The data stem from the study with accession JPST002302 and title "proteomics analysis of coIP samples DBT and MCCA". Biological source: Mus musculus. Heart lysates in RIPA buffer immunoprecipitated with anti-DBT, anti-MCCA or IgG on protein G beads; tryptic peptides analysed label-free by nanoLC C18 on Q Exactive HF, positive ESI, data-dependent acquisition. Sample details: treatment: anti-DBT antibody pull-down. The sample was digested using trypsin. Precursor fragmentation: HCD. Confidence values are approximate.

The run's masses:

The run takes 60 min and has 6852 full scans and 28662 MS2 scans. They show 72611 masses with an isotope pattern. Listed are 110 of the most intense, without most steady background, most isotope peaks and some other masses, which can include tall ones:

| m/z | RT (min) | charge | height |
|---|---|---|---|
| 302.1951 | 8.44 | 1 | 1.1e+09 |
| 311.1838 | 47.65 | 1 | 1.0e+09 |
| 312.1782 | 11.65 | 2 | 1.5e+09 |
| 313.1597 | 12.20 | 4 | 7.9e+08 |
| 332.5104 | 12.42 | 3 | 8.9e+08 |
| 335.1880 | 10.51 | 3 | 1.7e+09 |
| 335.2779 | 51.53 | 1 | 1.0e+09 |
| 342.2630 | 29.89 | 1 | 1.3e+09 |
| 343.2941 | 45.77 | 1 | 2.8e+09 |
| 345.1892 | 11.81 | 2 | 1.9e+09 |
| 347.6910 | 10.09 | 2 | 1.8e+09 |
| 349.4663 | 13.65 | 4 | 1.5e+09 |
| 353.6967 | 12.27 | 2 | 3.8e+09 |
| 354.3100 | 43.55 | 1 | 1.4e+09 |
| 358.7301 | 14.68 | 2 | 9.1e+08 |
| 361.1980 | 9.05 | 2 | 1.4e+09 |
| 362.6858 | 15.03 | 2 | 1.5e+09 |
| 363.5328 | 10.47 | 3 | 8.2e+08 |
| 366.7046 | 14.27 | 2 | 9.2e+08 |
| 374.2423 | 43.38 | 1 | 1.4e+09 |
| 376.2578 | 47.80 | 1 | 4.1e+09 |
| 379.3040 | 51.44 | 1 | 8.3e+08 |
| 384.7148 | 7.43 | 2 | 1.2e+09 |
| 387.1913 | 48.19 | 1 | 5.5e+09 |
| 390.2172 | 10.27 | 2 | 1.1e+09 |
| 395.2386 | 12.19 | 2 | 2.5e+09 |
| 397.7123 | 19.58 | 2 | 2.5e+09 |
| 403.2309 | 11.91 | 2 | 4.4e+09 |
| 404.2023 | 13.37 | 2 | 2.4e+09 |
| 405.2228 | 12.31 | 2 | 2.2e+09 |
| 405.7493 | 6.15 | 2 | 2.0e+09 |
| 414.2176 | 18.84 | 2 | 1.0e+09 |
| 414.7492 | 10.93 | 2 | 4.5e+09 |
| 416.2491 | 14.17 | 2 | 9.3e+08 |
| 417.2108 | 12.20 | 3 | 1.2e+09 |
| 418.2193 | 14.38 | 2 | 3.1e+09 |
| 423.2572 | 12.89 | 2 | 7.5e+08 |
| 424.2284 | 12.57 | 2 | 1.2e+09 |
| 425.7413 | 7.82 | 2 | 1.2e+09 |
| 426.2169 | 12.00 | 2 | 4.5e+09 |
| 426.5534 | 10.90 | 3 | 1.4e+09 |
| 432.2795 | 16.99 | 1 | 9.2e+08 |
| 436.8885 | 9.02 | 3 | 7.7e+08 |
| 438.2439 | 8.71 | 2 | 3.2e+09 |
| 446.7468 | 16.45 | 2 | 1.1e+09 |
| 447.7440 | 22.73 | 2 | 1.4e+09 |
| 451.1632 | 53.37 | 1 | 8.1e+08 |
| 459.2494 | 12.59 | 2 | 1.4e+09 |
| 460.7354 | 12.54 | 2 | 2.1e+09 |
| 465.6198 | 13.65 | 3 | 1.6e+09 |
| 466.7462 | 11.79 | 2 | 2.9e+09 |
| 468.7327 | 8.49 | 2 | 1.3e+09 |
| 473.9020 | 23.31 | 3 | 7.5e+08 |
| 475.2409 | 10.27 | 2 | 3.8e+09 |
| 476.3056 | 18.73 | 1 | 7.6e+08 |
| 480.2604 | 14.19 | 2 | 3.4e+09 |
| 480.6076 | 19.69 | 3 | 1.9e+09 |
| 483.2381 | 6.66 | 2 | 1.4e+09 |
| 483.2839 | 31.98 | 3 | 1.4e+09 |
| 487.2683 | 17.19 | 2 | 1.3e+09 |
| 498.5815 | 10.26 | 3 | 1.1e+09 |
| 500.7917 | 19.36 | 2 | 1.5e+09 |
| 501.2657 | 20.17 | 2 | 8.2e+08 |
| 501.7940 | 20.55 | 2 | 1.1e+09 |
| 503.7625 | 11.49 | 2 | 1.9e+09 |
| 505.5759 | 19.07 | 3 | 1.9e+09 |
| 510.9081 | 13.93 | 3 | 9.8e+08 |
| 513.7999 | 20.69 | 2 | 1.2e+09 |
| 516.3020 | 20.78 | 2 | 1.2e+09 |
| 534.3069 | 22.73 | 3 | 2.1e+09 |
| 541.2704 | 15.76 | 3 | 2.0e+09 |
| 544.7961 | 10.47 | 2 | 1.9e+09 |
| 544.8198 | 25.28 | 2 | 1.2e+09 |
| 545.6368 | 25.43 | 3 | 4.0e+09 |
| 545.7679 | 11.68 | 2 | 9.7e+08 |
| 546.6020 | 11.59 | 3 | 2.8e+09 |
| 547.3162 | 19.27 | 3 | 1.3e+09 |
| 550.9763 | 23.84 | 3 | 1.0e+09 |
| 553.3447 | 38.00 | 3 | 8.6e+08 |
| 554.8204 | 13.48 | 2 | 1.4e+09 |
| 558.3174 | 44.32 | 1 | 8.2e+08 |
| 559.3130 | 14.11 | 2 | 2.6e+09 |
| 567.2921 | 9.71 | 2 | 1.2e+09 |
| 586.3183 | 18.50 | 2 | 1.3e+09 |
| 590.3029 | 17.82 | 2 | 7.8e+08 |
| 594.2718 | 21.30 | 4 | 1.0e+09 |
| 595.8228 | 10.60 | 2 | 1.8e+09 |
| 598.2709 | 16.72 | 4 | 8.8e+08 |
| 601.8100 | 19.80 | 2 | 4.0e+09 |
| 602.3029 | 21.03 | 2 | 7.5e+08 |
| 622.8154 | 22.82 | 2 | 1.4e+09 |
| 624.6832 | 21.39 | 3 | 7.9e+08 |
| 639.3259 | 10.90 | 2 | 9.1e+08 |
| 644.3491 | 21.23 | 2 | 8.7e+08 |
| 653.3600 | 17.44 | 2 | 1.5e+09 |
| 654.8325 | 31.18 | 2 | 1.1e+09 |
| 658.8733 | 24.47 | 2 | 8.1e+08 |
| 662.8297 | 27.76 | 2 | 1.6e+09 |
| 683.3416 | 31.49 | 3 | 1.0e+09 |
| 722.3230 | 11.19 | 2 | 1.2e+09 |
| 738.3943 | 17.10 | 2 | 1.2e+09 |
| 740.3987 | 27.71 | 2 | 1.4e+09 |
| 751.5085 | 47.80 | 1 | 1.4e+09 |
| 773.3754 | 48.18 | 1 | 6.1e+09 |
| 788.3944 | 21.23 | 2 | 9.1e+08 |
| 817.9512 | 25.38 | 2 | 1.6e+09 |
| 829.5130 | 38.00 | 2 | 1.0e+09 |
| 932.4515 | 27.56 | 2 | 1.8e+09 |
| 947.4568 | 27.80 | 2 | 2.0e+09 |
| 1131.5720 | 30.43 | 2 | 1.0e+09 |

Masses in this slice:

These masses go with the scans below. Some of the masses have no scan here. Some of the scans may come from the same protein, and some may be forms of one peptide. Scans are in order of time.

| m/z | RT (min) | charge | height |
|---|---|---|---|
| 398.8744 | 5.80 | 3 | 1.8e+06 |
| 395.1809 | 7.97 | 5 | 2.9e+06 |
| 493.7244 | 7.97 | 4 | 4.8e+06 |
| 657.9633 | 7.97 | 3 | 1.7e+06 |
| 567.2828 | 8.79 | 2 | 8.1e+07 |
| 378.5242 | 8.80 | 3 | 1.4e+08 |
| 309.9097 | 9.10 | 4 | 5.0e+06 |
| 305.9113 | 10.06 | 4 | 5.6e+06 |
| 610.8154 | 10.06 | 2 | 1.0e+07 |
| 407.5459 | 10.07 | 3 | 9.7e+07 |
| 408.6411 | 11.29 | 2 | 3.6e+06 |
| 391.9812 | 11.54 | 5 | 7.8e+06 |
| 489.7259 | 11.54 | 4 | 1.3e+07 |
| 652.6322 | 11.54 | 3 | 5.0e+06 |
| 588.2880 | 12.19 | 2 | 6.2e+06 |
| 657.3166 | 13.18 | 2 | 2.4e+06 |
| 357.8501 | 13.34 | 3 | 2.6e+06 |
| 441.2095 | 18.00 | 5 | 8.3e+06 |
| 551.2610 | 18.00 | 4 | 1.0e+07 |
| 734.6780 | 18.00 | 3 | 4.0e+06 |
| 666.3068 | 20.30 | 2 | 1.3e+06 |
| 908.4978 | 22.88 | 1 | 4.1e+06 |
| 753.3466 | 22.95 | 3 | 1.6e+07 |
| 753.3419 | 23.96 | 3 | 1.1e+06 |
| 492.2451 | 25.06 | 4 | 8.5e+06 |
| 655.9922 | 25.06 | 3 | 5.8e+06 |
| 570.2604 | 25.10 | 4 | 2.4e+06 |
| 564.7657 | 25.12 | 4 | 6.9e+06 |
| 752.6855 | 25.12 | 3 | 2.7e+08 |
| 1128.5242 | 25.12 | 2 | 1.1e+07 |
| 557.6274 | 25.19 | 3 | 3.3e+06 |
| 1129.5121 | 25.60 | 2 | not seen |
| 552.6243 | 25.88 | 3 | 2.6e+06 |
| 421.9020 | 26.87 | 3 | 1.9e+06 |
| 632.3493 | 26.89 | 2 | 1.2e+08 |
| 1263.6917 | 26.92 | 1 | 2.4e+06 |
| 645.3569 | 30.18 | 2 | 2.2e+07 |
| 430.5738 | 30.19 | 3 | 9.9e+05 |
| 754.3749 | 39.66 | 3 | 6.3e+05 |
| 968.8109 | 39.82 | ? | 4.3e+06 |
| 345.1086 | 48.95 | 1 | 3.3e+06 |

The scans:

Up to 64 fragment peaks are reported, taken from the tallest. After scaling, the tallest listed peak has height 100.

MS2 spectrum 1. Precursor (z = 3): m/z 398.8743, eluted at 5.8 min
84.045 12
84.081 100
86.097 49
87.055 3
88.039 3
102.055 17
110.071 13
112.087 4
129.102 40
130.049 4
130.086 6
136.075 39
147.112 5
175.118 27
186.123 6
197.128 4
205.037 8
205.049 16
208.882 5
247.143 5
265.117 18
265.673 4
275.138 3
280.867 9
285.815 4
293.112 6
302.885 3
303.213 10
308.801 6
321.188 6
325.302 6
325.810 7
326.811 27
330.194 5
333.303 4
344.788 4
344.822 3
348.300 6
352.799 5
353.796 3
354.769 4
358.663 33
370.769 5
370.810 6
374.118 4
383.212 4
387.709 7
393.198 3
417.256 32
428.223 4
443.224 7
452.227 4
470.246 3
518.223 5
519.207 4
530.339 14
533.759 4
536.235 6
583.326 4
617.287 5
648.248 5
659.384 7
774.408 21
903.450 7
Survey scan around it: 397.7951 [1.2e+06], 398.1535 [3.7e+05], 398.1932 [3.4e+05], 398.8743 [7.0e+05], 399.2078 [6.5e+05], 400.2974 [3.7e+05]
Peptide call: KYEDEINKR
Confidence: almost certain
Other contenders: none close
Source protein: Keratin, type II cytoskeletal 2 epidermal (KRT2, P35908, Homo sapiens) (or a close relative), a common contaminant
Annotated peaks: 84.05 is imm E-18, 84.08 is imm K-17, 86.10 is imm L/I, 87.06 is imm N, 88.04 is imm D, 102.06 is imm E, 112.09 is imm R-17, 136.08 is imm Y, 175.12 is y1, 265.67 is y4^2, 275.14 is b2-17, 303.21 is y2, 321.19 is y5-18^2, 330.19 is y5^2, 374.12 is internal EDE, 387.71 is y6^2, 393.20 is precursor-17^3, 417.26 is y3, 443.22 is y7-18^2, 452.23 is y7^2, 518.22 is b4-18, 519.21 is b4-17, 530.34 is y4, 533.76 is y8^2, 536.24 is b4, 648.25 is b5-17, 659.38 is y5, 774.41 is y6, 903.45 is y7

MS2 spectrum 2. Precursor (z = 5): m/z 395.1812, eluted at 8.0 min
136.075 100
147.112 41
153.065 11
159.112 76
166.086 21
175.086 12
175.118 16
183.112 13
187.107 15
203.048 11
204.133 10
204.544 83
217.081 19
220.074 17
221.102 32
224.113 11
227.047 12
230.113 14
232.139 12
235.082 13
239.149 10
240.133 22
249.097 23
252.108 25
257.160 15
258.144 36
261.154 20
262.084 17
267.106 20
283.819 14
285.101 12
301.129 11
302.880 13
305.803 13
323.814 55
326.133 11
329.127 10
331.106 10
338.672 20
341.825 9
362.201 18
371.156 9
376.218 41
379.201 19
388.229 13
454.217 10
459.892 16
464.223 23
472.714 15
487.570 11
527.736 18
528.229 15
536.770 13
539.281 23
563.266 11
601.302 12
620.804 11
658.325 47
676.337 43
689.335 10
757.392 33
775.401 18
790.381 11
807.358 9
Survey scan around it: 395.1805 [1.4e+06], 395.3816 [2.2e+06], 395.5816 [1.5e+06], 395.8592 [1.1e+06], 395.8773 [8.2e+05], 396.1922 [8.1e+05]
Peptide call: TC(cam)SVM(ox)HEALHNHYTQK
Confidence: almost certain
Other contenders: none close
Annotated peaks: 136.08 is imm Y, 147.11 is y1, 257.16 is y2-18, 258.14 is y2-17, 262.08 is b2, 331.11 is b3-18, 338.67 is y5^2, 376.22 is y3, 459.89 is y11^3, 464.22 is y7^2, 539.28 is y4, 620.80 is y10^2, 658.33 is y5-18, 676.34 is y5, 689.34 is y11^2, 790.38 is y6

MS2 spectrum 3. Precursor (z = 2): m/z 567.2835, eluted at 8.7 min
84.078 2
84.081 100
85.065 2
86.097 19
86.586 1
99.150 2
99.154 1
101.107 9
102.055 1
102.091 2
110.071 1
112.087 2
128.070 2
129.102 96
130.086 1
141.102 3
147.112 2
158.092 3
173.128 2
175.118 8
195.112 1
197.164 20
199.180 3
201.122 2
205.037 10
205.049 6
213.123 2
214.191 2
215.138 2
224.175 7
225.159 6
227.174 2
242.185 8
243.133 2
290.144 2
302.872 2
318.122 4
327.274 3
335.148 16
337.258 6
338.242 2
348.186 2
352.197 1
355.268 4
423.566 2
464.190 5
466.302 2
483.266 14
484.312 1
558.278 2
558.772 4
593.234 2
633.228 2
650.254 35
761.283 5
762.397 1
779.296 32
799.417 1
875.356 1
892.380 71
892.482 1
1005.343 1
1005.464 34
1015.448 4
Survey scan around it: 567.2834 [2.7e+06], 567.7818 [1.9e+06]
Peptide call: KLLEGEEC(cam)R
Confidence: almost certain
Other contenders: none close
Source protein: Keratin, type II cytoskeletal 2 epidermal (KRT2, P35908, Homo sapiens) (or a close relative), a common contaminant
Annotated peaks: 84.08 is imm K-17, 86.10 is imm L/I, 101.11 is a1, 102.06 is imm E, 112.09 is imm R-17, 158.09 is y1-17, 175.12 is y1, 199.18 is internal LL-28, 214.19 is a2, 215.14 is internal LE-28, 224.18 is b2-18, 225.16 is b2-17, 227.17 is internal LL, 242.19 is b2, 243.13 is internal LE, 318.12 is y2-17, 327.27 is a3, 335.15 is y2, 337.26 is b3-18, 338.24 is b3-17, 355.27 is b3, 464.19 is y3, 466.30 is b4-18, 484.31 is b4, 558.28 is precursor-18^2, 558.77 is precursor-17^2, 593.23 is y4, 633.23 is y5-17, 650.25 is y5, 761.28 is y6-18, 779.30 is y6, 799.42 is b7, 875.36 is y7-17, 892.38 is y7, 1005.46 is y8

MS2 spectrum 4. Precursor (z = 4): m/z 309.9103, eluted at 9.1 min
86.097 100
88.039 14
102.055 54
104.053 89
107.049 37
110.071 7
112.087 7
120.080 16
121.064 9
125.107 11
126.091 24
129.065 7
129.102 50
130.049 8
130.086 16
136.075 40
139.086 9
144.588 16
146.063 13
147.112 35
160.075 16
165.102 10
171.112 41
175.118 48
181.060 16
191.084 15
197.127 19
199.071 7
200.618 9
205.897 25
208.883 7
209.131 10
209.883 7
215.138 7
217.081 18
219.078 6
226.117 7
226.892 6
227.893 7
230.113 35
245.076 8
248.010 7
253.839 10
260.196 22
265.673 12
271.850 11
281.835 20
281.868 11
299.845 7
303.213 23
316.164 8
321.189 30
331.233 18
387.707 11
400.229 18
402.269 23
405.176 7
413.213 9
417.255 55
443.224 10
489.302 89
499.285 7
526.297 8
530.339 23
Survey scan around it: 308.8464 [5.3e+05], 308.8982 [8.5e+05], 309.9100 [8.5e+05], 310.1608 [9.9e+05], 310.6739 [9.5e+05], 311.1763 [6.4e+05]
Against scan 1, this peptide measures about 42.01 Da heavier. Recurring here: scan 1's y1, y2, y3, y4, y4^2 and y6^2.
Peptide call: (ac)-KYEDEINKR
Confidence: more likely than not
Other contenders: K(ac)YEDEINKR (less likely)
The peaks do not settle the modification site.
Source protein: Keratin, type II cytoskeletal 2 epidermal (KRT2, P35908, Homo sapiens) (or a close relative), a common contaminant
Annotated peaks for the leading candidate: 86.10 is imm L/I, 88.04 is imm D, 102.06 is imm E, 112.09 is imm R-17, 136.08 is imm Y, 171.11 is b1, 175.12 is y1, 200.62 is y3-17^2, 209.13 is y3^2, 265.67 is y4^2, 303.21 is y2, 316.16 is b2-18, 321.19 is y5-18^2, 387.71 is y6^2, 400.23 is y3-17, 417.26 is y3, 443.22 is y7-18^2, 530.34 is y4

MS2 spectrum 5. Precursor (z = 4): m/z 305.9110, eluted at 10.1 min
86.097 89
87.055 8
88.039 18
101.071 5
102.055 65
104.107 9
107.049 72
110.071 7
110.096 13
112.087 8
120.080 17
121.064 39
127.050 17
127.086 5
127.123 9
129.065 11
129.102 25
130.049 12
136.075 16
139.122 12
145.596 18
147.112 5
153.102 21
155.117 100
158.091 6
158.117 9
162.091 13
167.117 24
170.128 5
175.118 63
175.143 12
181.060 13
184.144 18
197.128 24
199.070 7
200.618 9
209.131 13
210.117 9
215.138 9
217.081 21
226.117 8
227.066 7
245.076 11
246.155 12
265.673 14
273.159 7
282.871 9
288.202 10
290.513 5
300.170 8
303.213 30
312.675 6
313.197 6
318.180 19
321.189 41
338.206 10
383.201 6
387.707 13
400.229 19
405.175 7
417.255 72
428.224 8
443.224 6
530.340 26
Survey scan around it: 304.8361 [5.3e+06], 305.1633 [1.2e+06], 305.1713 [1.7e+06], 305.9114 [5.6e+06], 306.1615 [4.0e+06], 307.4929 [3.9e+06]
Against scan 1, the neutral mass is about 26.01 Da heavier. The peaks in common include scan 1's y1, y2, y3, y4, y4^2 and y6^2.
Peptide call: (+26)-KYEDEINKR
Confidence: highly likely
Other contenders: none close
Source protein: Keratin, type II cytoskeletal 2 epidermal (KRT2, P35908, Homo sapiens) (or a close relative), a common contaminant
Annotated peaks: 86.10 is imm L/I, 87.06 is imm N, 88.04 is imm D, 102.06 is imm E, 112.09 is imm R-17, 127.12 is a1, 136.08 is imm Y, 155.12 is b1, 158.09 is y1-17, 175.12 is y1, 200.62 is y3-17^2, 209.13 is y3^2, 217.08 is internal ED-28, 227.07 is internal ED-18, 245.08 is internal ED, 265.67 is y4^2, 300.17 is b2-18, 303.21 is y2, 318.18 is b2, 321.19 is y5-18^2, 387.71 is y6^2, 400.23 is y3-17, 417.26 is y3, 443.22 is y7-18^2, 530.34 is y4

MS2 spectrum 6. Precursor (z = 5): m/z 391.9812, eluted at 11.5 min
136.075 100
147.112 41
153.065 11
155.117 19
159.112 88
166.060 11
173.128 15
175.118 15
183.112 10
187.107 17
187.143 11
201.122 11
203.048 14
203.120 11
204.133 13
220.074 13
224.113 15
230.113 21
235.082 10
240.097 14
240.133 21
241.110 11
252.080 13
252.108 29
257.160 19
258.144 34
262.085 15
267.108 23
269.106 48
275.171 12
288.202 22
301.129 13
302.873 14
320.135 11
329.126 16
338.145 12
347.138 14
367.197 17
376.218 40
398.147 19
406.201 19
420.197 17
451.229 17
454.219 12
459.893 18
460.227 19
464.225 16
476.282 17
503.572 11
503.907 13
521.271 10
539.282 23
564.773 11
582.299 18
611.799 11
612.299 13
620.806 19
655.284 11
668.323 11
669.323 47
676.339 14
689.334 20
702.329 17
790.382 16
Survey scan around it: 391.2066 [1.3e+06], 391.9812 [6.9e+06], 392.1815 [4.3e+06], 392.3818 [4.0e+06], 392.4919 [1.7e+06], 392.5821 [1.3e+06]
Against scan 2, the neutral mass is about 16.00 Da lighter. Recurring here: that scan's y3, y4, y5, y6, y7^2, y10^2, y11^2 and y11^3.
Peptide call: TC(cam)SVMHEALHNHYTQK
Confidence: almost certain
Other contenders: none close
Annotated peaks: 136.08 is imm Y, 147.11 is y1, 257.16 is y2-18, 258.14 is y2-17, 262.09 is b2, 275.17 is y2, 320.14 is internal HEA-18, 329.13 is internal C(cam)SV-18, 338.15 is internal HEA, 347.14 is internal C(cam)SV, 376.22 is y3, 398.15 is internal MHE, 451.23 is internal HEAL, 459.89 is y11^3, 460.23 is y11^3+i, 464.23 is y7^2, 503.57 is y12^3, 503.91 is y12^3+i, 521.27 is y4-18, 539.28 is y4, 611.80 is y10-18^2, 612.30 is y10-18^2+i, 620.81 is y10^2, 676.34 is y5, 689.33 is y11^2, 790.38 is y6

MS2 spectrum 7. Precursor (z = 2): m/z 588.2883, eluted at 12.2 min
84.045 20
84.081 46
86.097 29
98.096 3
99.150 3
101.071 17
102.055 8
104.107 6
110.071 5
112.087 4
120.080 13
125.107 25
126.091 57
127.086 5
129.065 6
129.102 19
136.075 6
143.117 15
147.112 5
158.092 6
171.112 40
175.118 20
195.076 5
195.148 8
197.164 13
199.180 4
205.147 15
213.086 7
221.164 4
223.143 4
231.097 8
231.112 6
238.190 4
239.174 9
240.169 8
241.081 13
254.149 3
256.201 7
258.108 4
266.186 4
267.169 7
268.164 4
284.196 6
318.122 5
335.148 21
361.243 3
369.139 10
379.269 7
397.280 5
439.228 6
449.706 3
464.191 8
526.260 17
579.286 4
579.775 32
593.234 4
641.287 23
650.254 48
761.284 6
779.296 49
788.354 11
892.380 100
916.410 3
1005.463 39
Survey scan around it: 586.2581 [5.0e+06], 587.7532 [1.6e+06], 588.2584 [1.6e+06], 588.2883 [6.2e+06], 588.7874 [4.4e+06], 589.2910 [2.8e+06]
Relative to scan 3, the neutral mass is about 42.01 Da heavier. The peaks in common include that scan's y1, y2, y3, y4, y5, y6, y7 and y8. Shifted by that mass: that scan's b2 to 284.20, b3 to 397.28.
Peptide call: (ac)-KLLEGEEC(cam)R
Confidence: highly likely
Other contenders: none close
Source protein: Keratin, type II cytoskeletal 2 epidermal (KRT2, P35908, Homo sapiens) (or a close relative), a common contaminant
Annotated peaks: 84.05 is imm E-18, 84.08 is imm K-17, 86.10 is imm L/I, 102.06 is imm E, 112.09 is imm R-17, 143.12 is a1, 158.09 is y1-17, 171.11 is b1, 175.12 is y1, 256.20 is a2, 266.19 is b2-18, 267.17 is b2-17, 284.20 is b2, 318.12 is y2-17, 335.15 is y2, 379.27 is b3-18, 397.28 is b3, 464.19 is y3, 579.29 is precursor-18^2, 579.78 is precursor-17^2, 593.23 is y4, 650.25 is y5, 761.28 is y6-18, 779.30 is y6, 892.38 is y7, 1005.46 is y8

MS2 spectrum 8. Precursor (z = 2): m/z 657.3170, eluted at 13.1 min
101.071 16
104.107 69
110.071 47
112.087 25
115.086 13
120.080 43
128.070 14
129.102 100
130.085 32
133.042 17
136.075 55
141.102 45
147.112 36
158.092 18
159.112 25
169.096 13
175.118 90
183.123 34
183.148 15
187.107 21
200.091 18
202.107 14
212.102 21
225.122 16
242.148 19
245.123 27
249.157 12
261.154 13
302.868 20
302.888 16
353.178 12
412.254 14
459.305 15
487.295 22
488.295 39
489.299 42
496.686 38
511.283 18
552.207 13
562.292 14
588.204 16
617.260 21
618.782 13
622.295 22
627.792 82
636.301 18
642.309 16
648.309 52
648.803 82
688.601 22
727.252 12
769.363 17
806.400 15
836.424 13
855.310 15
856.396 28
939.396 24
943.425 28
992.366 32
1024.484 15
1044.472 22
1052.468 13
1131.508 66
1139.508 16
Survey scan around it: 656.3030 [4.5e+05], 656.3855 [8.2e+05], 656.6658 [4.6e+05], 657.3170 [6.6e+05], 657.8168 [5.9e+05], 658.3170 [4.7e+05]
Peptide call: (+26)-RSTSSFSC(cam)LSR
Confidence: highly likely
Other contenders: none close
Source protein: Keratin, type II cytoskeletal 2 epidermal (KRT2, P35908, Homo sapiens) (or a close relative), a common contaminant
Annotated peaks: 112.09 is imm R-17, 120.08 is imm F, 133.04 is imm C(cam), 158.09 is y1-17, 175.12 is y1, 183.12 is b1, 245.12 is y2-17, 622.30 is y5, 648.31 is precursor-18^2, 648.80 is precursor-17^2, 769.36 is y6, 856.40 is y7, 939.40 is b8, 943.43 is y8, 1024.48 is a9, 1044.47 is y9, 1052.47 is b9, 1131.51 is y10, 1139.51 is b10

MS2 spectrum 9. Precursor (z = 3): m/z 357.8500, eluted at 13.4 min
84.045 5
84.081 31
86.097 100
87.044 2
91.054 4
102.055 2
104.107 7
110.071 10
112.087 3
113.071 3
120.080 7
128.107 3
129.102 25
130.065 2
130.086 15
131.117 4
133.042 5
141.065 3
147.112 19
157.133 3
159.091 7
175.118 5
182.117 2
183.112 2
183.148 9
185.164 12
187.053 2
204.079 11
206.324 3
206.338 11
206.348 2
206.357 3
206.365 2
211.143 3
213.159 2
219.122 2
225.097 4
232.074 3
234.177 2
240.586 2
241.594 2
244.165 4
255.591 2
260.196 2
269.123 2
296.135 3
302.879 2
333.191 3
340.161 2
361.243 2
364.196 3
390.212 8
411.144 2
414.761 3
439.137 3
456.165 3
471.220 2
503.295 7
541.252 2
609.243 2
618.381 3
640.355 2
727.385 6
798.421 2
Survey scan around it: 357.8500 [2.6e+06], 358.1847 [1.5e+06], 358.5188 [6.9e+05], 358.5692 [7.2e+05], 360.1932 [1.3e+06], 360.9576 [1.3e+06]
Peptide call: IC(cam)ASHIGWK
Confidence: almost certain
Other contenders: none close
Source protein: Protein cereblon (Crbn, Q8C7D2)
Annotated peaks: 84.08 is imm K-17, 86.10 is imm L/I, 110.07 is imm H, 129.10 is y1-18, 130.09 is y1-17, 133.04 is imm C(cam), 147.11 is y1, 159.09 is imm W, 204.08 is internal C(cam)A-28, 225.10 is internal SH, 232.07 is internal C(cam)A, 296.14 is internal ASH, 333.19 is y2, 364.20 is y6^2, 390.21 is y3, 456.17 is internal C(cam)ASH, 471.22 is y8-17^2, 503.30 is y4, 640.36 is y5, 727.39 is y6, 798.42 is y7

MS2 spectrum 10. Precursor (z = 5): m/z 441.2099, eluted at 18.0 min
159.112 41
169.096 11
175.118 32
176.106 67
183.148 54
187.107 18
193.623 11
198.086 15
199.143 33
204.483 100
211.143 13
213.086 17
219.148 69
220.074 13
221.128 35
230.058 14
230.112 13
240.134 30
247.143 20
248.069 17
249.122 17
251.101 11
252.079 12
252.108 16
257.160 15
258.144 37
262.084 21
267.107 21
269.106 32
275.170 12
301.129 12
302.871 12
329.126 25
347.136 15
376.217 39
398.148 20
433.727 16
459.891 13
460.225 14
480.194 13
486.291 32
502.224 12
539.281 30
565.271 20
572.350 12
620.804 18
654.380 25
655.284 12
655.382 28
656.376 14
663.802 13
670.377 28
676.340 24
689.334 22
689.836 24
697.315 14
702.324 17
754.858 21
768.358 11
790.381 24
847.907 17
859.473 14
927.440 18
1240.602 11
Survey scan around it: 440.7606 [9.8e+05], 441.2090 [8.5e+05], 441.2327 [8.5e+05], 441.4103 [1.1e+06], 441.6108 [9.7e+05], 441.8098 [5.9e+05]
Against scan 6, the neutral mass is about 246.14 Da heavier. The peaks in common include scan 6's y2, y3, y4, y5, y6, y10^2, y11^2 and y11^3.
Peptide call: VFTC(cam)SVMHEALHNHYTQK
Confidence: almost certain
Other contenders: none close
Annotated peaks: 219.15 is a2, 247.14 is b2, 257.16 is y2-18, 258.14 is y2-17, 275.17 is y2, 329.13 is internal C(cam)SV-18, 347.14 is internal C(cam)SV, 376.22 is y3, 398.15 is internal MHE, 459.89 is y11^3, 460.23 is y11^3+i, 539.28 is y4, 620.80 is y10^2, 676.34 is y5, 689.33 is y11^2, 689.84 is y11^2+i, 754.86 is y12^2, 790.38 is y6, 847.91 is y14^2, 927.44 is y7, 1240.60 is y10

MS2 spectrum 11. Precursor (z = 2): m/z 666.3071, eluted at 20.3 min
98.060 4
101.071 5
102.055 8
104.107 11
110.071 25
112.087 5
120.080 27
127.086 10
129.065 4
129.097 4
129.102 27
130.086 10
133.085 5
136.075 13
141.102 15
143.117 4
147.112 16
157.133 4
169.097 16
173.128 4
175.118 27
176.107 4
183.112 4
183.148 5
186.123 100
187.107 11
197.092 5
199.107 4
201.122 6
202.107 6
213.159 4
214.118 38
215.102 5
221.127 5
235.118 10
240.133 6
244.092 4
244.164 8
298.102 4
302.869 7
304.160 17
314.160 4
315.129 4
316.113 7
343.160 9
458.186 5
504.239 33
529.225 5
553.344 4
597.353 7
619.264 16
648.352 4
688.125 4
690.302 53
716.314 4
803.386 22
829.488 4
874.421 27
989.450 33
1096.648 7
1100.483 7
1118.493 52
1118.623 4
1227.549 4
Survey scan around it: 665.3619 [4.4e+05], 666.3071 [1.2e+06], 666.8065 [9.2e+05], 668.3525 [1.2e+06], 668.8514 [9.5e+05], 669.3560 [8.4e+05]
Peptide call: NVQ(deam)DAIADAEQ(deam)R
Confidence: almost certain
Other contenders: none close
Source protein: Keratin, type II cytoskeletal 2 epidermal (KRT2, P35908, Homo sapiens) (or a close relative), a common contaminant
Annotated peaks: 102.06 is imm E, 112.09 is imm R-17, 175.12 is y1, 186.12 is a2, 197.09 is b2-17, 214.12 is b2, 304.16 is y2, 316.11 is internal Q(deam)DA, 343.16 is b3, 458.19 is b4, 504.24 is y4, 529.23 is b5, 619.26 is y5, 690.30 is y6, 803.39 is y7, 874.42 is y8, 989.45 is y9, 1100.48 is y10-18, 1118.49 is y10

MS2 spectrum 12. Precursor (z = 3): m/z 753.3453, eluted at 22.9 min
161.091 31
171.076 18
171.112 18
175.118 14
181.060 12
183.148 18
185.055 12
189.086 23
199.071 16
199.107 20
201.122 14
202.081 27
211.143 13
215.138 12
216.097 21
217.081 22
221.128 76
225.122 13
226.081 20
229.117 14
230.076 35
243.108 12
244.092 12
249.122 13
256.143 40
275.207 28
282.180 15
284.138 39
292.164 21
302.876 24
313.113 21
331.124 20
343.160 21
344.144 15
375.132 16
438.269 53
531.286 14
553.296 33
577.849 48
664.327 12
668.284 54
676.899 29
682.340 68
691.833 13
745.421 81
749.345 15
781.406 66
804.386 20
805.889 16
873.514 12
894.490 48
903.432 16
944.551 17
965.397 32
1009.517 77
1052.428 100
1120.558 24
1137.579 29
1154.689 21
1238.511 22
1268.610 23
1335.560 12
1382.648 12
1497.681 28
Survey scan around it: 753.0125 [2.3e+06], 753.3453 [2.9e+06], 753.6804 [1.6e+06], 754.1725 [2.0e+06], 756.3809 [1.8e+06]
Peptide call: TSQNSELN(deam)NMQDLVEDYKK picked at isotope +1
Confidence: more likely than not
Other contenders: none close
Source protein: Keratin, type II cytoskeletal 2 epidermal (KRT2, P35908, Homo sapiens) (or a close relative), a common contaminant, if the peptide is right
Annotated peaks: 161.09 is a2, 171.08 is b2-18, 189.09 is b2, 275.21 is y2, 313.11 is internal NSE-18, 331.12 is internal NSE, 343.16 is internal LN(deam)N, 344.14 is internal VED, 375.13 is internal MQD, 438.27 is y3, 553.30 is y4, 664.33 is y5-18, 682.34 is y5, 691.83 is y11^2, 749.35 is y12^2, 781.41 is y6, 805.89 is y13^2, 894.49 is y7, 1009.52 is y8, 1120.56 is y9-17, 1137.58 is y9, 1268.61 is y10, 1382.65 is y11, 1497.68 is y12

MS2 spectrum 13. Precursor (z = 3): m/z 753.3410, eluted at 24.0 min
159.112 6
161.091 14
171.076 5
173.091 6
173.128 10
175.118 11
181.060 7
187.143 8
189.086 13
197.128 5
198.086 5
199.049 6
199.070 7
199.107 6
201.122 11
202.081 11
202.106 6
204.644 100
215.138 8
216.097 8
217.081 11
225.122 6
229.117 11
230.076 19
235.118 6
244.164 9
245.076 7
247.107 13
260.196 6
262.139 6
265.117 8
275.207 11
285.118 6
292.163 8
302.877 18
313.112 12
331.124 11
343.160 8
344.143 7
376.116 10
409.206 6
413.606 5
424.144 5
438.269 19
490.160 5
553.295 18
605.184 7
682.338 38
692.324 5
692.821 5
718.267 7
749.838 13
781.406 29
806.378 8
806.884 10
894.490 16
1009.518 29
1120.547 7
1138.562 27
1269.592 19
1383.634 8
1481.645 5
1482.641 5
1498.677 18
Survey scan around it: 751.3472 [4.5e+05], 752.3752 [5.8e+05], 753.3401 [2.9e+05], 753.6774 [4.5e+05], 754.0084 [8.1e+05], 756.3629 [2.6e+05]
Peptide call: TSQNSELN(deam)NMQ(deam)DLVEDYKK
Confidence: highly likely
Other contenders: TSQNSELNN(deam)MQ(deam)DLVEDYKK (less likely)
The peaks do not settle the modification site.
Source protein: Keratin, type II cytoskeletal 2 epidermal (KRT2, P35908, Homo sapiens) (or a close relative), a common contaminant
Annotated peaks for the leading candidate: 161.09 is a2, 171.08 is b2-18, 189.09 is b2, 275.21 is y2, 313.11 is internal NSE-18, 331.12 is internal NSE, 343.16 is internal LN(deam)N, 344.14 is internal VED, 376.12 is internal MQ(deam)D, 438.27 is y3, 490.16 is internal N(deam)NMQ(deam), 553.30 is y4, 682.34 is y5, 692.32 is y11^2, 692.82 is y11^2+i, 749.84 is y12^2, 781.41 is y6, 806.38 is y13^2, 806.88 is y13^2+i, 894.49 is y7, 1009.52 is y8, 1120.55 is y9-18, 1138.56 is y9, 1269.59 is y10, 1383.63 is y11, 1481.65 is y12-17, 1482.64 is y12-17+i, 1498.68 is y12

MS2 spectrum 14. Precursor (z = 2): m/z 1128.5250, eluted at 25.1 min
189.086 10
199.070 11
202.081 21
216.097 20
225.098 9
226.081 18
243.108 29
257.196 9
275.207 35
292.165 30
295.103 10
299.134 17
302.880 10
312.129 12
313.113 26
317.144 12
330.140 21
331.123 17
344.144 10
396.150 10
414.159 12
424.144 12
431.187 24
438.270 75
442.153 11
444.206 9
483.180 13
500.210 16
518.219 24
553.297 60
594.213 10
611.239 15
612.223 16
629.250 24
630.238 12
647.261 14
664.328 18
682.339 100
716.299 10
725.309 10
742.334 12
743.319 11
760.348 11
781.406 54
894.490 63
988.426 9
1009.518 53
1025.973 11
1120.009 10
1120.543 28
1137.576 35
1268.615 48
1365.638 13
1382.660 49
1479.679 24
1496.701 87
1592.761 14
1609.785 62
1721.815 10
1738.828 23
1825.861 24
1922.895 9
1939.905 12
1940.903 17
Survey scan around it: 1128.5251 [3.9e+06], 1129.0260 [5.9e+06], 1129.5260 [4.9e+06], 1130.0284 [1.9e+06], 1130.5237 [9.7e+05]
Against scan 13, this peptide measures about 1.97 Da lighter. Shared peaks include that scan's b2, y2, y3, y4, y5, y6, y7 and y8. Moved by the same mass: scan 13's y12 to 1496.70.
Peptide call: TSQNSELNNMQDLVEDYKK
Confidence: almost certain
Other contenders: none close
Source protein: Keratin, type II cytoskeletal 2 epidermal (KRT2, P35908, Homo sapiens) (or a close relative), a common contaminant
Annotated peaks: 189.09 is b2, 202.08 is internal NS, 216.10 is internal SQ, 243.11 is internal QN, 257.20 is y2-18, 275.21 is y2, 292.17 is internal YK, 299.13 is b3-18, 312.13 is internal SQN-18, 313.11 is internal NSE-18, 317.14 is b3, 330.14 is internal SQN, 331.12 is internal NSE, 344.14 is internal VED, 414.16 is b4-17, 431.19 is b4, 438.27 is y3, 444.21 is internal NSEL, 500.21 is b5-18, 518.22 is b5, 553.30 is y4, 629.25 is b6-18, 630.24 is b6-17, 647.26 is b6, 664.33 is y5-18, 682.34 is y5, 742.33 is b7-18, 743.32 is b7-17, 760.35 is b7, 781.41 is y6, 894.49 is y7, 988.43 is b9, 1009.52 is y8, 1025.97 is y17-17^2, 1120.01 is precursor-17^2, 1120.54 is y9-17, 1137.58 is y9, 1268.62 is y10, 1365.64 is y11-17, 1382.66 is y11, 1479.68 is y12-17, 1496.70 is y12, 1592.76 is y13-17, 1609.79 is y13, 1721.82 is y14-17, 1738.83 is y14, 1825.86 is y15, 1939.91 is y16, 1940.90 is y16+i

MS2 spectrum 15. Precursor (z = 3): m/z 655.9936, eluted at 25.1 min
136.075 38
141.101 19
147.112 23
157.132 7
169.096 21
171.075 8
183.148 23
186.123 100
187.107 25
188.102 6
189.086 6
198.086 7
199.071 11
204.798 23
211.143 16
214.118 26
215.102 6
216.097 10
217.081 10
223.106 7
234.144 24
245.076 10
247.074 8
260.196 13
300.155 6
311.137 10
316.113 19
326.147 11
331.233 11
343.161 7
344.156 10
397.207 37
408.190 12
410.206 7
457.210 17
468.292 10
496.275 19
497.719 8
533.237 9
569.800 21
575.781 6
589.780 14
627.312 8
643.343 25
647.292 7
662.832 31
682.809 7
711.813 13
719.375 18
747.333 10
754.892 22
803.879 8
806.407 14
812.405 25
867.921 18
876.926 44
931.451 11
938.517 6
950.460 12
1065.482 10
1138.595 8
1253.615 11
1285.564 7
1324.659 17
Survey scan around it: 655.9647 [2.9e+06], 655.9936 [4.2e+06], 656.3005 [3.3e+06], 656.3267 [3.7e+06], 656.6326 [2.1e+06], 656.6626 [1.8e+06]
Compared with scan 11, this peptide measures about 634.36 Da heavier. Shared peaks include that scan's b2 and b3. Moved by the same mass: scan 11's y2 to 938.52 (y8 here), y4 to 1138.60 (y10 here), y5 to 1253.62 (y11 here), y6 to 1324.66 (y12 here).
Peptide call: NVQ(deam)DAIADAEQRGEHALK
Confidence: highly likely
Other contenders: none close
Source protein: Keratin, type II cytoskeletal 2 epidermal (KRT2, P35908, Homo sapiens) (or a close relative), a common contaminant
Annotated peaks: 147.11 is y1, 186.12 is a2, 214.12 is b2, 217.08 is internal Q(deam)D-28, 245.08 is internal Q(deam)D, 260.20 is y2, 300.16 is internal DAI, 316.11 is internal Q(deam)DA, 331.23 is y3, 343.16 is b3, 468.29 is y4, 569.80 is y10^2, 627.31 is y11^2, 662.83 is y12^2, 719.38 is y13^2, 754.89 is y14^2, 812.41 is y15^2, 867.92 is y16-18^2, 876.93 is y16^2, 938.52 is y8, 1138.60 is y10, 1253.62 is y11, 1324.66 is y12

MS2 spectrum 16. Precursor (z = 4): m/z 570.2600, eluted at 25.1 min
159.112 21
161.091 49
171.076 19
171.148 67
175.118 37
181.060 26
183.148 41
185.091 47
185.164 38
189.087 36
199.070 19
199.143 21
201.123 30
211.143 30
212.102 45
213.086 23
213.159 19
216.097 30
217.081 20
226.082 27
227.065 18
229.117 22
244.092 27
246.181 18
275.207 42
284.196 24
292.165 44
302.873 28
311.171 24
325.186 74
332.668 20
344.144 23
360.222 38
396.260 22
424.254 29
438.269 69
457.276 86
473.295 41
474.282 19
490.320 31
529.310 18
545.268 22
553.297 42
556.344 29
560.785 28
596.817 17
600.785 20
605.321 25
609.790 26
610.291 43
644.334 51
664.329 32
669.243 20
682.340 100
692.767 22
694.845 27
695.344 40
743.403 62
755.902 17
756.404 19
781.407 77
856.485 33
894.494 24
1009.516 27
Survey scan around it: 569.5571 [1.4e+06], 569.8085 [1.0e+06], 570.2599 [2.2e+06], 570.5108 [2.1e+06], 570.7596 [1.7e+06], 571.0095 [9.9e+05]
Peptide call: none found

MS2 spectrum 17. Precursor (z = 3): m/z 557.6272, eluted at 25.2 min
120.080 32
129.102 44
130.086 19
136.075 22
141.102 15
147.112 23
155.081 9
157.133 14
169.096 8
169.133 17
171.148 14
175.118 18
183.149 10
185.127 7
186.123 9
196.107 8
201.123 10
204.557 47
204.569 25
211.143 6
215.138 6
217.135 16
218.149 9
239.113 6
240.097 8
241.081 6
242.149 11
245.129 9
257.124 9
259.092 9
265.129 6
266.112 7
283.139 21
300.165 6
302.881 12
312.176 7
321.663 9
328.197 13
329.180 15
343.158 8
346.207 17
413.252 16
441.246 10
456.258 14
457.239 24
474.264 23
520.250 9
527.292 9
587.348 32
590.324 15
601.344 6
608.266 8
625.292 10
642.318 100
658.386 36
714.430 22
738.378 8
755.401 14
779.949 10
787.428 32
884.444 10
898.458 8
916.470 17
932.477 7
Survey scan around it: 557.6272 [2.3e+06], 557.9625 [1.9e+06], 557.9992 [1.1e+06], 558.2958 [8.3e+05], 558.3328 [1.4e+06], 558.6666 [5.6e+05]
Peptide call: NK(cam)LNDLEEALQQAK
Confidence: more likely than not
Other contenders: none close
Source protein: Keratin, type II cytoskeletal 2 epidermal (KRT2, P35908, Homo sapiens) (or a close relative), a common contaminant, if the peptide is right
Annotated peaks: 129.10 is y1-18, 130.09 is y1-17, 147.11 is y1, 157.13 is internal AL-28, 185.13 is internal AL, 201.12 is y2-17, 218.15 is y2, 241.08 is internal EE-18, 242.15 is internal LQ, 257.12 is internal QQ, 259.09 is internal EE, 283.14 is b2-17, 300.17 is b2, 321.66 is b5^2, 328.20 is y3-18, 329.18 is y3-17, 343.16 is internal LND, 346.21 is y3, 413.25 is b3, 441.25 is internal ALQQ, 456.26 is y4-18, 457.24 is y4-17, 474.26 is y4, 527.29 is b4, 587.35 is y5, 625.29 is b5-17, 642.32 is b5, 658.39 is y6, 738.38 is b6-17, 755.40 is b6, 787.43 is y7, 884.44 is b7, 898.46 is y8-18, 916.47 is y8

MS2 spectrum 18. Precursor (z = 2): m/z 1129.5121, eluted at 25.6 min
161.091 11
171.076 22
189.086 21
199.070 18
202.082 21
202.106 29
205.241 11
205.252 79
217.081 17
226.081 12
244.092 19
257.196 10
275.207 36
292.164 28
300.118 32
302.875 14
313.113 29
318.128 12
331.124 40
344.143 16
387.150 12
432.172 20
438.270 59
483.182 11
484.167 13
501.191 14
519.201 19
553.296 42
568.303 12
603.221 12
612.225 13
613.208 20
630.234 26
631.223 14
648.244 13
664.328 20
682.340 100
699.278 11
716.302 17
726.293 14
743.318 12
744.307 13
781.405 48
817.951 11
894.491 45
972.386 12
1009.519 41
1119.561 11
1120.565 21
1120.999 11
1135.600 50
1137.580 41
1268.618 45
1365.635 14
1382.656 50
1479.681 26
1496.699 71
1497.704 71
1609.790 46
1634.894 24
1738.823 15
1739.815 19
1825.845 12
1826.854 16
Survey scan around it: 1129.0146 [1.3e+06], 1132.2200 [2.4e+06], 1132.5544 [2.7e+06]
Peptide call: TSQ(deam)NSELNNMQDLVEDYKK picked at isotope +1
Confidence: highly likely
Other contenders: none close
Source protein: Keratin, type II cytoskeletal 2 epidermal (KRT2, P35908, Homo sapiens) (or a close relative), a common contaminant
Annotated peaks: 161.09 is a2, 171.08 is b2-18, 189.09 is b2, 199.07 is internal SQ(deam)-18, 202.08 is internal NS, 217.08 is internal SQ(deam), 244.09 is internal Q(deam)N, 257.20 is y2-18, 275.21 is y2, 292.16 is internal YK, 300.12 is b3-18, 313.11 is internal SQ(deam)N-18, 318.13 is b3, 331.12 is internal SQ(deam)N, 344.14 is internal VED, 432.17 is b4, 438.27 is y3, 501.19 is b5-18, 519.20 is b5, 553.30 is y4, 630.23 is b6-18, 631.22 is b6-17, 648.24 is b6, 664.33 is y5-18, 682.34 is y5, 743.32 is b7-18, 744.31 is b7-17, 781.41 is y6, 894.49 is y7, 972.39 is b9-17, 1009.52 is y8, 1119.56 is y9-18, 1120.57 is y9-18+i, 1137.58 is y9, 1268.62 is y10, 1365.64 is y11-17, 1382.66 is y11, 1479.68 is y12-17, 1496.70 is y12, 1497.70 is y12+i, 1609.79 is y13, 1738.82 is y14, 1739.82 is y14+i, 1825.85 is y15, 1826.85 is y15+i

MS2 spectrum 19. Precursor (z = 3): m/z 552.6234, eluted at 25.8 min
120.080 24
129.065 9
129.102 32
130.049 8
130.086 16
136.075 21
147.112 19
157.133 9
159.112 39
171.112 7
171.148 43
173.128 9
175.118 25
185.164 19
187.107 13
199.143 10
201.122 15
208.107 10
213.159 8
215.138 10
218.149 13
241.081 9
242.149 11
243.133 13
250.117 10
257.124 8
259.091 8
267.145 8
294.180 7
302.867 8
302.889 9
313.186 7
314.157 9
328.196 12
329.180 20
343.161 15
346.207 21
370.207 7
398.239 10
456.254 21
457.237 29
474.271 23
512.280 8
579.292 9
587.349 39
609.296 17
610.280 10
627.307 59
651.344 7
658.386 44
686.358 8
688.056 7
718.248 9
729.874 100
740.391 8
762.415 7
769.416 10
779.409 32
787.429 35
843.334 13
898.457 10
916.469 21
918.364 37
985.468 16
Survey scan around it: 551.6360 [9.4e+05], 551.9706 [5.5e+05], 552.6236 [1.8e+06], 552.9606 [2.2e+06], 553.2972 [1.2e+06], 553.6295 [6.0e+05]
Peptide call: (ac)-NKLNDLEEALQQAK
Confidence: highly likely
Other contenders: NK(ac)LNDLEEALQQAK (less likely)
The peaks do not settle the modification site.
Source protein: Keratin, type II cytoskeletal 2 epidermal (KRT2, P35908, Homo sapiens) (or a close relative), a common contaminant
Annotated peaks for the leading candidate: 129.07 is a1, 129.10 is y1-18, 130.09 is y1-17, 147.11 is y1, 201.12 is y2-17, 215.14 is internal LE-28, 218.15 is y2, 241.08 is internal EE-18, 242.15 is internal LQ, 243.13 is internal LE, 257.12 is internal QQ, 259.09 is internal EE, 267.15 is b2-18, 294.18 is y5^2, 313.19 is internal ALQ, 314.16 is b5^2, 328.20 is y3-18, 329.18 is y3-17, 343.16 is internal LND, 346.21 is y3, 370.21 is internal LQQ, 398.24 is b3, 456.25 is y4-18, 457.24 is y4-17, 512.28 is b4, 587.35 is y5, 609.30 is b5-18, 610.28 is b5-17, 627.31 is b5, 658.39 is y6, 686.36 is y12^2, 740.39 is b6, 769.42 is y7-18, 787.43 is y7, 898.46 is y8-18, 916.47 is y8

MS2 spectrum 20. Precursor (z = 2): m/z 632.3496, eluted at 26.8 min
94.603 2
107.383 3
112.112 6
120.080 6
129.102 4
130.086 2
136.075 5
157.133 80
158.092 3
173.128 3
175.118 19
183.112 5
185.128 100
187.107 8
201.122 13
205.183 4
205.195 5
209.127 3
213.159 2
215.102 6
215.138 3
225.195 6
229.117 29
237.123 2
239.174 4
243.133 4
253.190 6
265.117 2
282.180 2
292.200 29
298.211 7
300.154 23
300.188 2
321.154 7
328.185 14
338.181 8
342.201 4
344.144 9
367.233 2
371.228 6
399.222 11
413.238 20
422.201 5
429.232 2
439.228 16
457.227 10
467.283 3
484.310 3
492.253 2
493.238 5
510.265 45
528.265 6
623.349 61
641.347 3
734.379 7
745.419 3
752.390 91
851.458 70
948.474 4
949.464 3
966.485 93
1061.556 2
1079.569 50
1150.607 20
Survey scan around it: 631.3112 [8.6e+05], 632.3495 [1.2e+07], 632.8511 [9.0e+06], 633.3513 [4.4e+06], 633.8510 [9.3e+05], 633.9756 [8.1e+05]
Peptide call: LALDVEIATYR
Confidence: almost certain
Other contenders: none close
Source protein: Keratin, type II cytoskeletal 2 epidermal (KRT2, P35908, Homo sapiens) (or a close relative), a common contaminant
Annotated peaks: 136.08 is imm Y, 157.13 is a2, 158.09 is y1-17, 175.12 is y1, 185.13 is b2, 187.11 is internal DV-28, 201.12 is internal LD-28, 215.10 is internal DV, 215.14 is internal EI-28, 229.12 is internal LD, 237.12 is internal TY-28, 243.13 is internal EI, 265.12 is internal TY, 298.21 is b3, 300.15 is internal ALD, 321.15 is y2-17, 328.19 is internal LDV, 338.18 is y2, 342.20 is internal VEI, 344.14 is internal DVE, 399.22 is internal ALDV, 413.24 is b4, 422.20 is y3-17, 439.23 is y3, 457.23 is internal LDVE, 492.25 is y4-18, 493.24 is y4-17, 510.27 is y4, 623.35 is y5, 641.35 is b6, 734.38 is y6-18, 752.39 is y6, 851.46 is y7, 948.47 is y8-18, 949.46 is y8-17, 966.49 is y8, 1061.56 is y9-18, 1079.57 is y9, 1150.61 is y10

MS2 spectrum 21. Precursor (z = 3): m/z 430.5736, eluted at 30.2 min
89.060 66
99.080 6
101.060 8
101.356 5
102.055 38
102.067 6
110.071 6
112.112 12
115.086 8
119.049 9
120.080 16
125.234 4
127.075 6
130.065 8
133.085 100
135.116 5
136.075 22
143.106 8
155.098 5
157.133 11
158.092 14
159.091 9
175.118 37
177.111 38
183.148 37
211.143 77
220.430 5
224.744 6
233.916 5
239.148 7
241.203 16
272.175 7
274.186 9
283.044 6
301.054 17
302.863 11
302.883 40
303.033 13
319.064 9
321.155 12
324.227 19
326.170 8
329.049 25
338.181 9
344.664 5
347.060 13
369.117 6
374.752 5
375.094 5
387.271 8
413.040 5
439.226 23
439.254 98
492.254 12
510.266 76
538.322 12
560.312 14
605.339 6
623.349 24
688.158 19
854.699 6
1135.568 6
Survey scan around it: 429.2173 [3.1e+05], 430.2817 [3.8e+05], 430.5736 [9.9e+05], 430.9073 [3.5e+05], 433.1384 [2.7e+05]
Relative to scan 20, the neutral mass is about 26.01 Da heavier. The peaks in common include scan 20's y1, y2, y3, y4 and y5. Shifted by that mass: scan 20's b2 to 211.14, b3 to 324.23, b4 to 439.25.
Peptide call: (+26)-LALDVEIATYR
Confidence: highly likely
Other contenders: none close
Source protein: Keratin, type II cytoskeletal 2 epidermal (KRT2, P35908, Homo sapiens) (or a close relative), a common contaminant
Annotated peaks: 102.06 is imm E, 112.11 is a1, 136.08 is imm Y, 158.09 is y1-17, 175.12 is y1, 183.15 is a2, 211.14 is b2, 321.16 is y2-17, 324.23 is b3, 338.18 is y2, 439.23 is y3, 439.25 is b4, 492.25 is y4-18, 510.27 is y4, 538.32 is b5, 605.34 is y5-18, 623.35 is y5

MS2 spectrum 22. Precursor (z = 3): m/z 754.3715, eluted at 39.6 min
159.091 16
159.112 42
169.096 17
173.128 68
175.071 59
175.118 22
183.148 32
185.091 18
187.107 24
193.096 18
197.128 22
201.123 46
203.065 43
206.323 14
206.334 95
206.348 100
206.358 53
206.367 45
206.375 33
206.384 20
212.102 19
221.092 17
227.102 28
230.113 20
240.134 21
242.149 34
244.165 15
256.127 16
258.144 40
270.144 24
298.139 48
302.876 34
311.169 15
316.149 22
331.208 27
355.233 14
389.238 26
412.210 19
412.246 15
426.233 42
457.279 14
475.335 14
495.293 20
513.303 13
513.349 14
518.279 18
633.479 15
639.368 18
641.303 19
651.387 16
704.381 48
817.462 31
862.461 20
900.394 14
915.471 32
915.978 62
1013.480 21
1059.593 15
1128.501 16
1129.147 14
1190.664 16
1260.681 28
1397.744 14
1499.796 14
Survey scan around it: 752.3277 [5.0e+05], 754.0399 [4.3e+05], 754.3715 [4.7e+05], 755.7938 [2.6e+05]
Peptide call: DSLDPSFTHAMQLLSVEIEK picked at isotope +1
Confidence: about even
Other contenders: DSLDPSFTHAMQ(deam)LLSVEIEK (less likely)
Either deamidation, or the instrument picked a heavier isotope.
Source protein: KH domain-containing, RNA-binding, signal transduction-associated protein 1 (Khdrbs1, Q60749)
Annotated peaks for the leading candidate: 175.07 is a2, 203.07 is b2, 258.14 is y2-18, 298.14 is b3-18, 316.15 is b3, 355.23 is internal QLL, 389.24 is y3, 518.28 is y4, 641.30 is internal PSFTHA, 704.38 is y6, 817.46 is y7, 915.47 is y16^2, 915.98 is y16^2+i, 1260.68 is y11, 1397.74 is y12

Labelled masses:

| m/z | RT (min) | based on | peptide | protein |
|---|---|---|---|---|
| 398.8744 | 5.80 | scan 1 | KYEDEINKR | KRT2 of Homo sapiens (or a close relative), a contaminant |
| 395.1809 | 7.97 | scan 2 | TC(cam)SVM(ox)HEALHNHYTQK | - |
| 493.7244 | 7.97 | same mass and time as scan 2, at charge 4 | TC(cam)SVM(ox)HEALHNHYTQK | - |
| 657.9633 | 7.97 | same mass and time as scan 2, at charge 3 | TC(cam)SVM(ox)HEALHNHYTQK | - |
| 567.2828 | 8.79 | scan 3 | KLLEGEEC(cam)R | KRT2 of Homo sapiens (or a close relative), a contaminant |
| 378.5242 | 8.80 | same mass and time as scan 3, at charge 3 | KLLEGEEC(cam)R | KRT2 of Homo sapiens (or a close relative), a contaminant |
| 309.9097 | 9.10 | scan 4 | (ac)-KYEDEINKR (site uncertain) | KRT2 of Homo sapiens (or a close relative), a contaminant |
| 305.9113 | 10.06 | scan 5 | (+26)-KYEDEINKR | KRT2 of Homo sapiens (or a close relative), a contaminant |
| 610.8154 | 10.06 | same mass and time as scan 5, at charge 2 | (+26)-KYEDEINKR | KRT2 of Homo sapiens (or a close relative), a contaminant |
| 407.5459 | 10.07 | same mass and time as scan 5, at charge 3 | (+26)-KYEDEINKR | KRT2 of Homo sapiens (or a close relative), a contaminant |
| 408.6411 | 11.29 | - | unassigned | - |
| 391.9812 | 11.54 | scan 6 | TC(cam)SVMHEALHNHYTQK | - |
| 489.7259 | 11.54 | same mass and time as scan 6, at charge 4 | TC(cam)SVMHEALHNHYTQK | - |
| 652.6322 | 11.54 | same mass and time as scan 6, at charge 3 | TC(cam)SVMHEALHNHYTQK | - |
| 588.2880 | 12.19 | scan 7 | (ac)-KLLEGEEC(cam)R | KRT2 of Homo sapiens (or a close relative), a contaminant |
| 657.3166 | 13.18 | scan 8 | (+26)-RSTSSFSC(cam)LSR | KRT2 of Homo sapiens (or a close relative), a contaminant |
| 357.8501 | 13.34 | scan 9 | IC(cam)ASHIGWK | Crbn |
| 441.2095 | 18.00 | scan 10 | VFTC(cam)SVMHEALHNHYTQK | - |
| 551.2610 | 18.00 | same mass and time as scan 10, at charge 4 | VFTC(cam)SVMHEALHNHYTQK | - |
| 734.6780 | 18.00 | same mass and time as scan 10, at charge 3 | VFTC(cam)SVMHEALHNHYTQK | - |
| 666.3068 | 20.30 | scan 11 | NVQ(deam)DAIADAEQ(deam)R | KRT2 of Homo sapiens (or a close relative), a contaminant |
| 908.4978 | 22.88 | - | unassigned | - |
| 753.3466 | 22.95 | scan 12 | TSQNSELN(deam)NMQDLVEDYKK picked at isotope +1 (uncertain) | KRT2 of Homo sapiens (or a close relative), a contaminant, if the peptide is right |
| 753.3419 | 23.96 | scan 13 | TSQNSELN(deam)NMQ(deam)DLVEDYKK (site uncertain) | KRT2 of Homo sapiens (or a close relative), a contaminant |
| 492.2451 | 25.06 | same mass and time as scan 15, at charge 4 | NVQ(deam)DAIADAEQRGEHALK | KRT2 of Homo sapiens (or a close relative), a contaminant |
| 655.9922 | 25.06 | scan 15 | NVQ(deam)DAIADAEQRGEHALK | KRT2 of Homo sapiens (or a close relative), a contaminant |
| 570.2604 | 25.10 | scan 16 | unassigned | - |
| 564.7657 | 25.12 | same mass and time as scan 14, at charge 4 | TSQNSELNNMQDLVEDYKK | KRT2 of Homo sapiens (or a close relative), a contaminant |
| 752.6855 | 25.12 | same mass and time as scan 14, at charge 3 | TSQNSELNNMQDLVEDYKK | KRT2 of Homo sapiens (or a close relative), a contaminant |
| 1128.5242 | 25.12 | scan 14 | TSQNSELNNMQDLVEDYKK | KRT2 of Homo sapiens (or a close relative), a contaminant |
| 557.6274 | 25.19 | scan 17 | NK(cam)LNDLEEALQQAK (uncertain) | KRT2 of Homo sapiens (or a close relative), a contaminant, if the peptide is right |
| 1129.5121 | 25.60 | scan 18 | TSQ(deam)NSELNNMQDLVEDYKK picked at isotope +1 | KRT2 of Homo sapiens (or a close relative), a contaminant |
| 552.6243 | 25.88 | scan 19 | (ac)-NKLNDLEEALQQAK (site uncertain) | KRT2 of Homo sapiens (or a close relative), a contaminant |
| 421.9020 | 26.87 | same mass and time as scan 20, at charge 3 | LALDVEIATYR | KRT2 of Homo sapiens (or a close relative), a contaminant |
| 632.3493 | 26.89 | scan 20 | LALDVEIATYR | KRT2 of Homo sapiens (or a close relative), a contaminant |
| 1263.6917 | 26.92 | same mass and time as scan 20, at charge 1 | LALDVEIATYR | KRT2 of Homo sapiens (or a close relative), a contaminant |
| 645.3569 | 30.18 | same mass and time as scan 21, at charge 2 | (+26)-LALDVEIATYR | KRT2 of Homo sapiens (or a close relative), a contaminant |
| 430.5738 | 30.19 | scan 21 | (+26)-LALDVEIATYR | KRT2 of Homo sapiens (or a close relative), a contaminant |
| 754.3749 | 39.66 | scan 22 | DSLDPSFTHAMQLLSVEIEK picked at isotope +1 (uncertain) | Khdrbs1 |
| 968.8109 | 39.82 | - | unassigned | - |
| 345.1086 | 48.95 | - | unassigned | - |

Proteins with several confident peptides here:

- Scans 1, 3, 4, 5, 7, 8, 11, 13, 14, 15, 18, 19, 20 and 21: 8 peptides of Keratin, type II cytoskeletal 2 epidermal (KRT2, P35908, Homo sapiens), a common contaminant. These scans cover residues 35-45, 248-275, 419-436, 440-453 and 471-490 of its 639 residues. 3 of the peptides could also come from a close relative. Scans 12 and 17 may belong here too.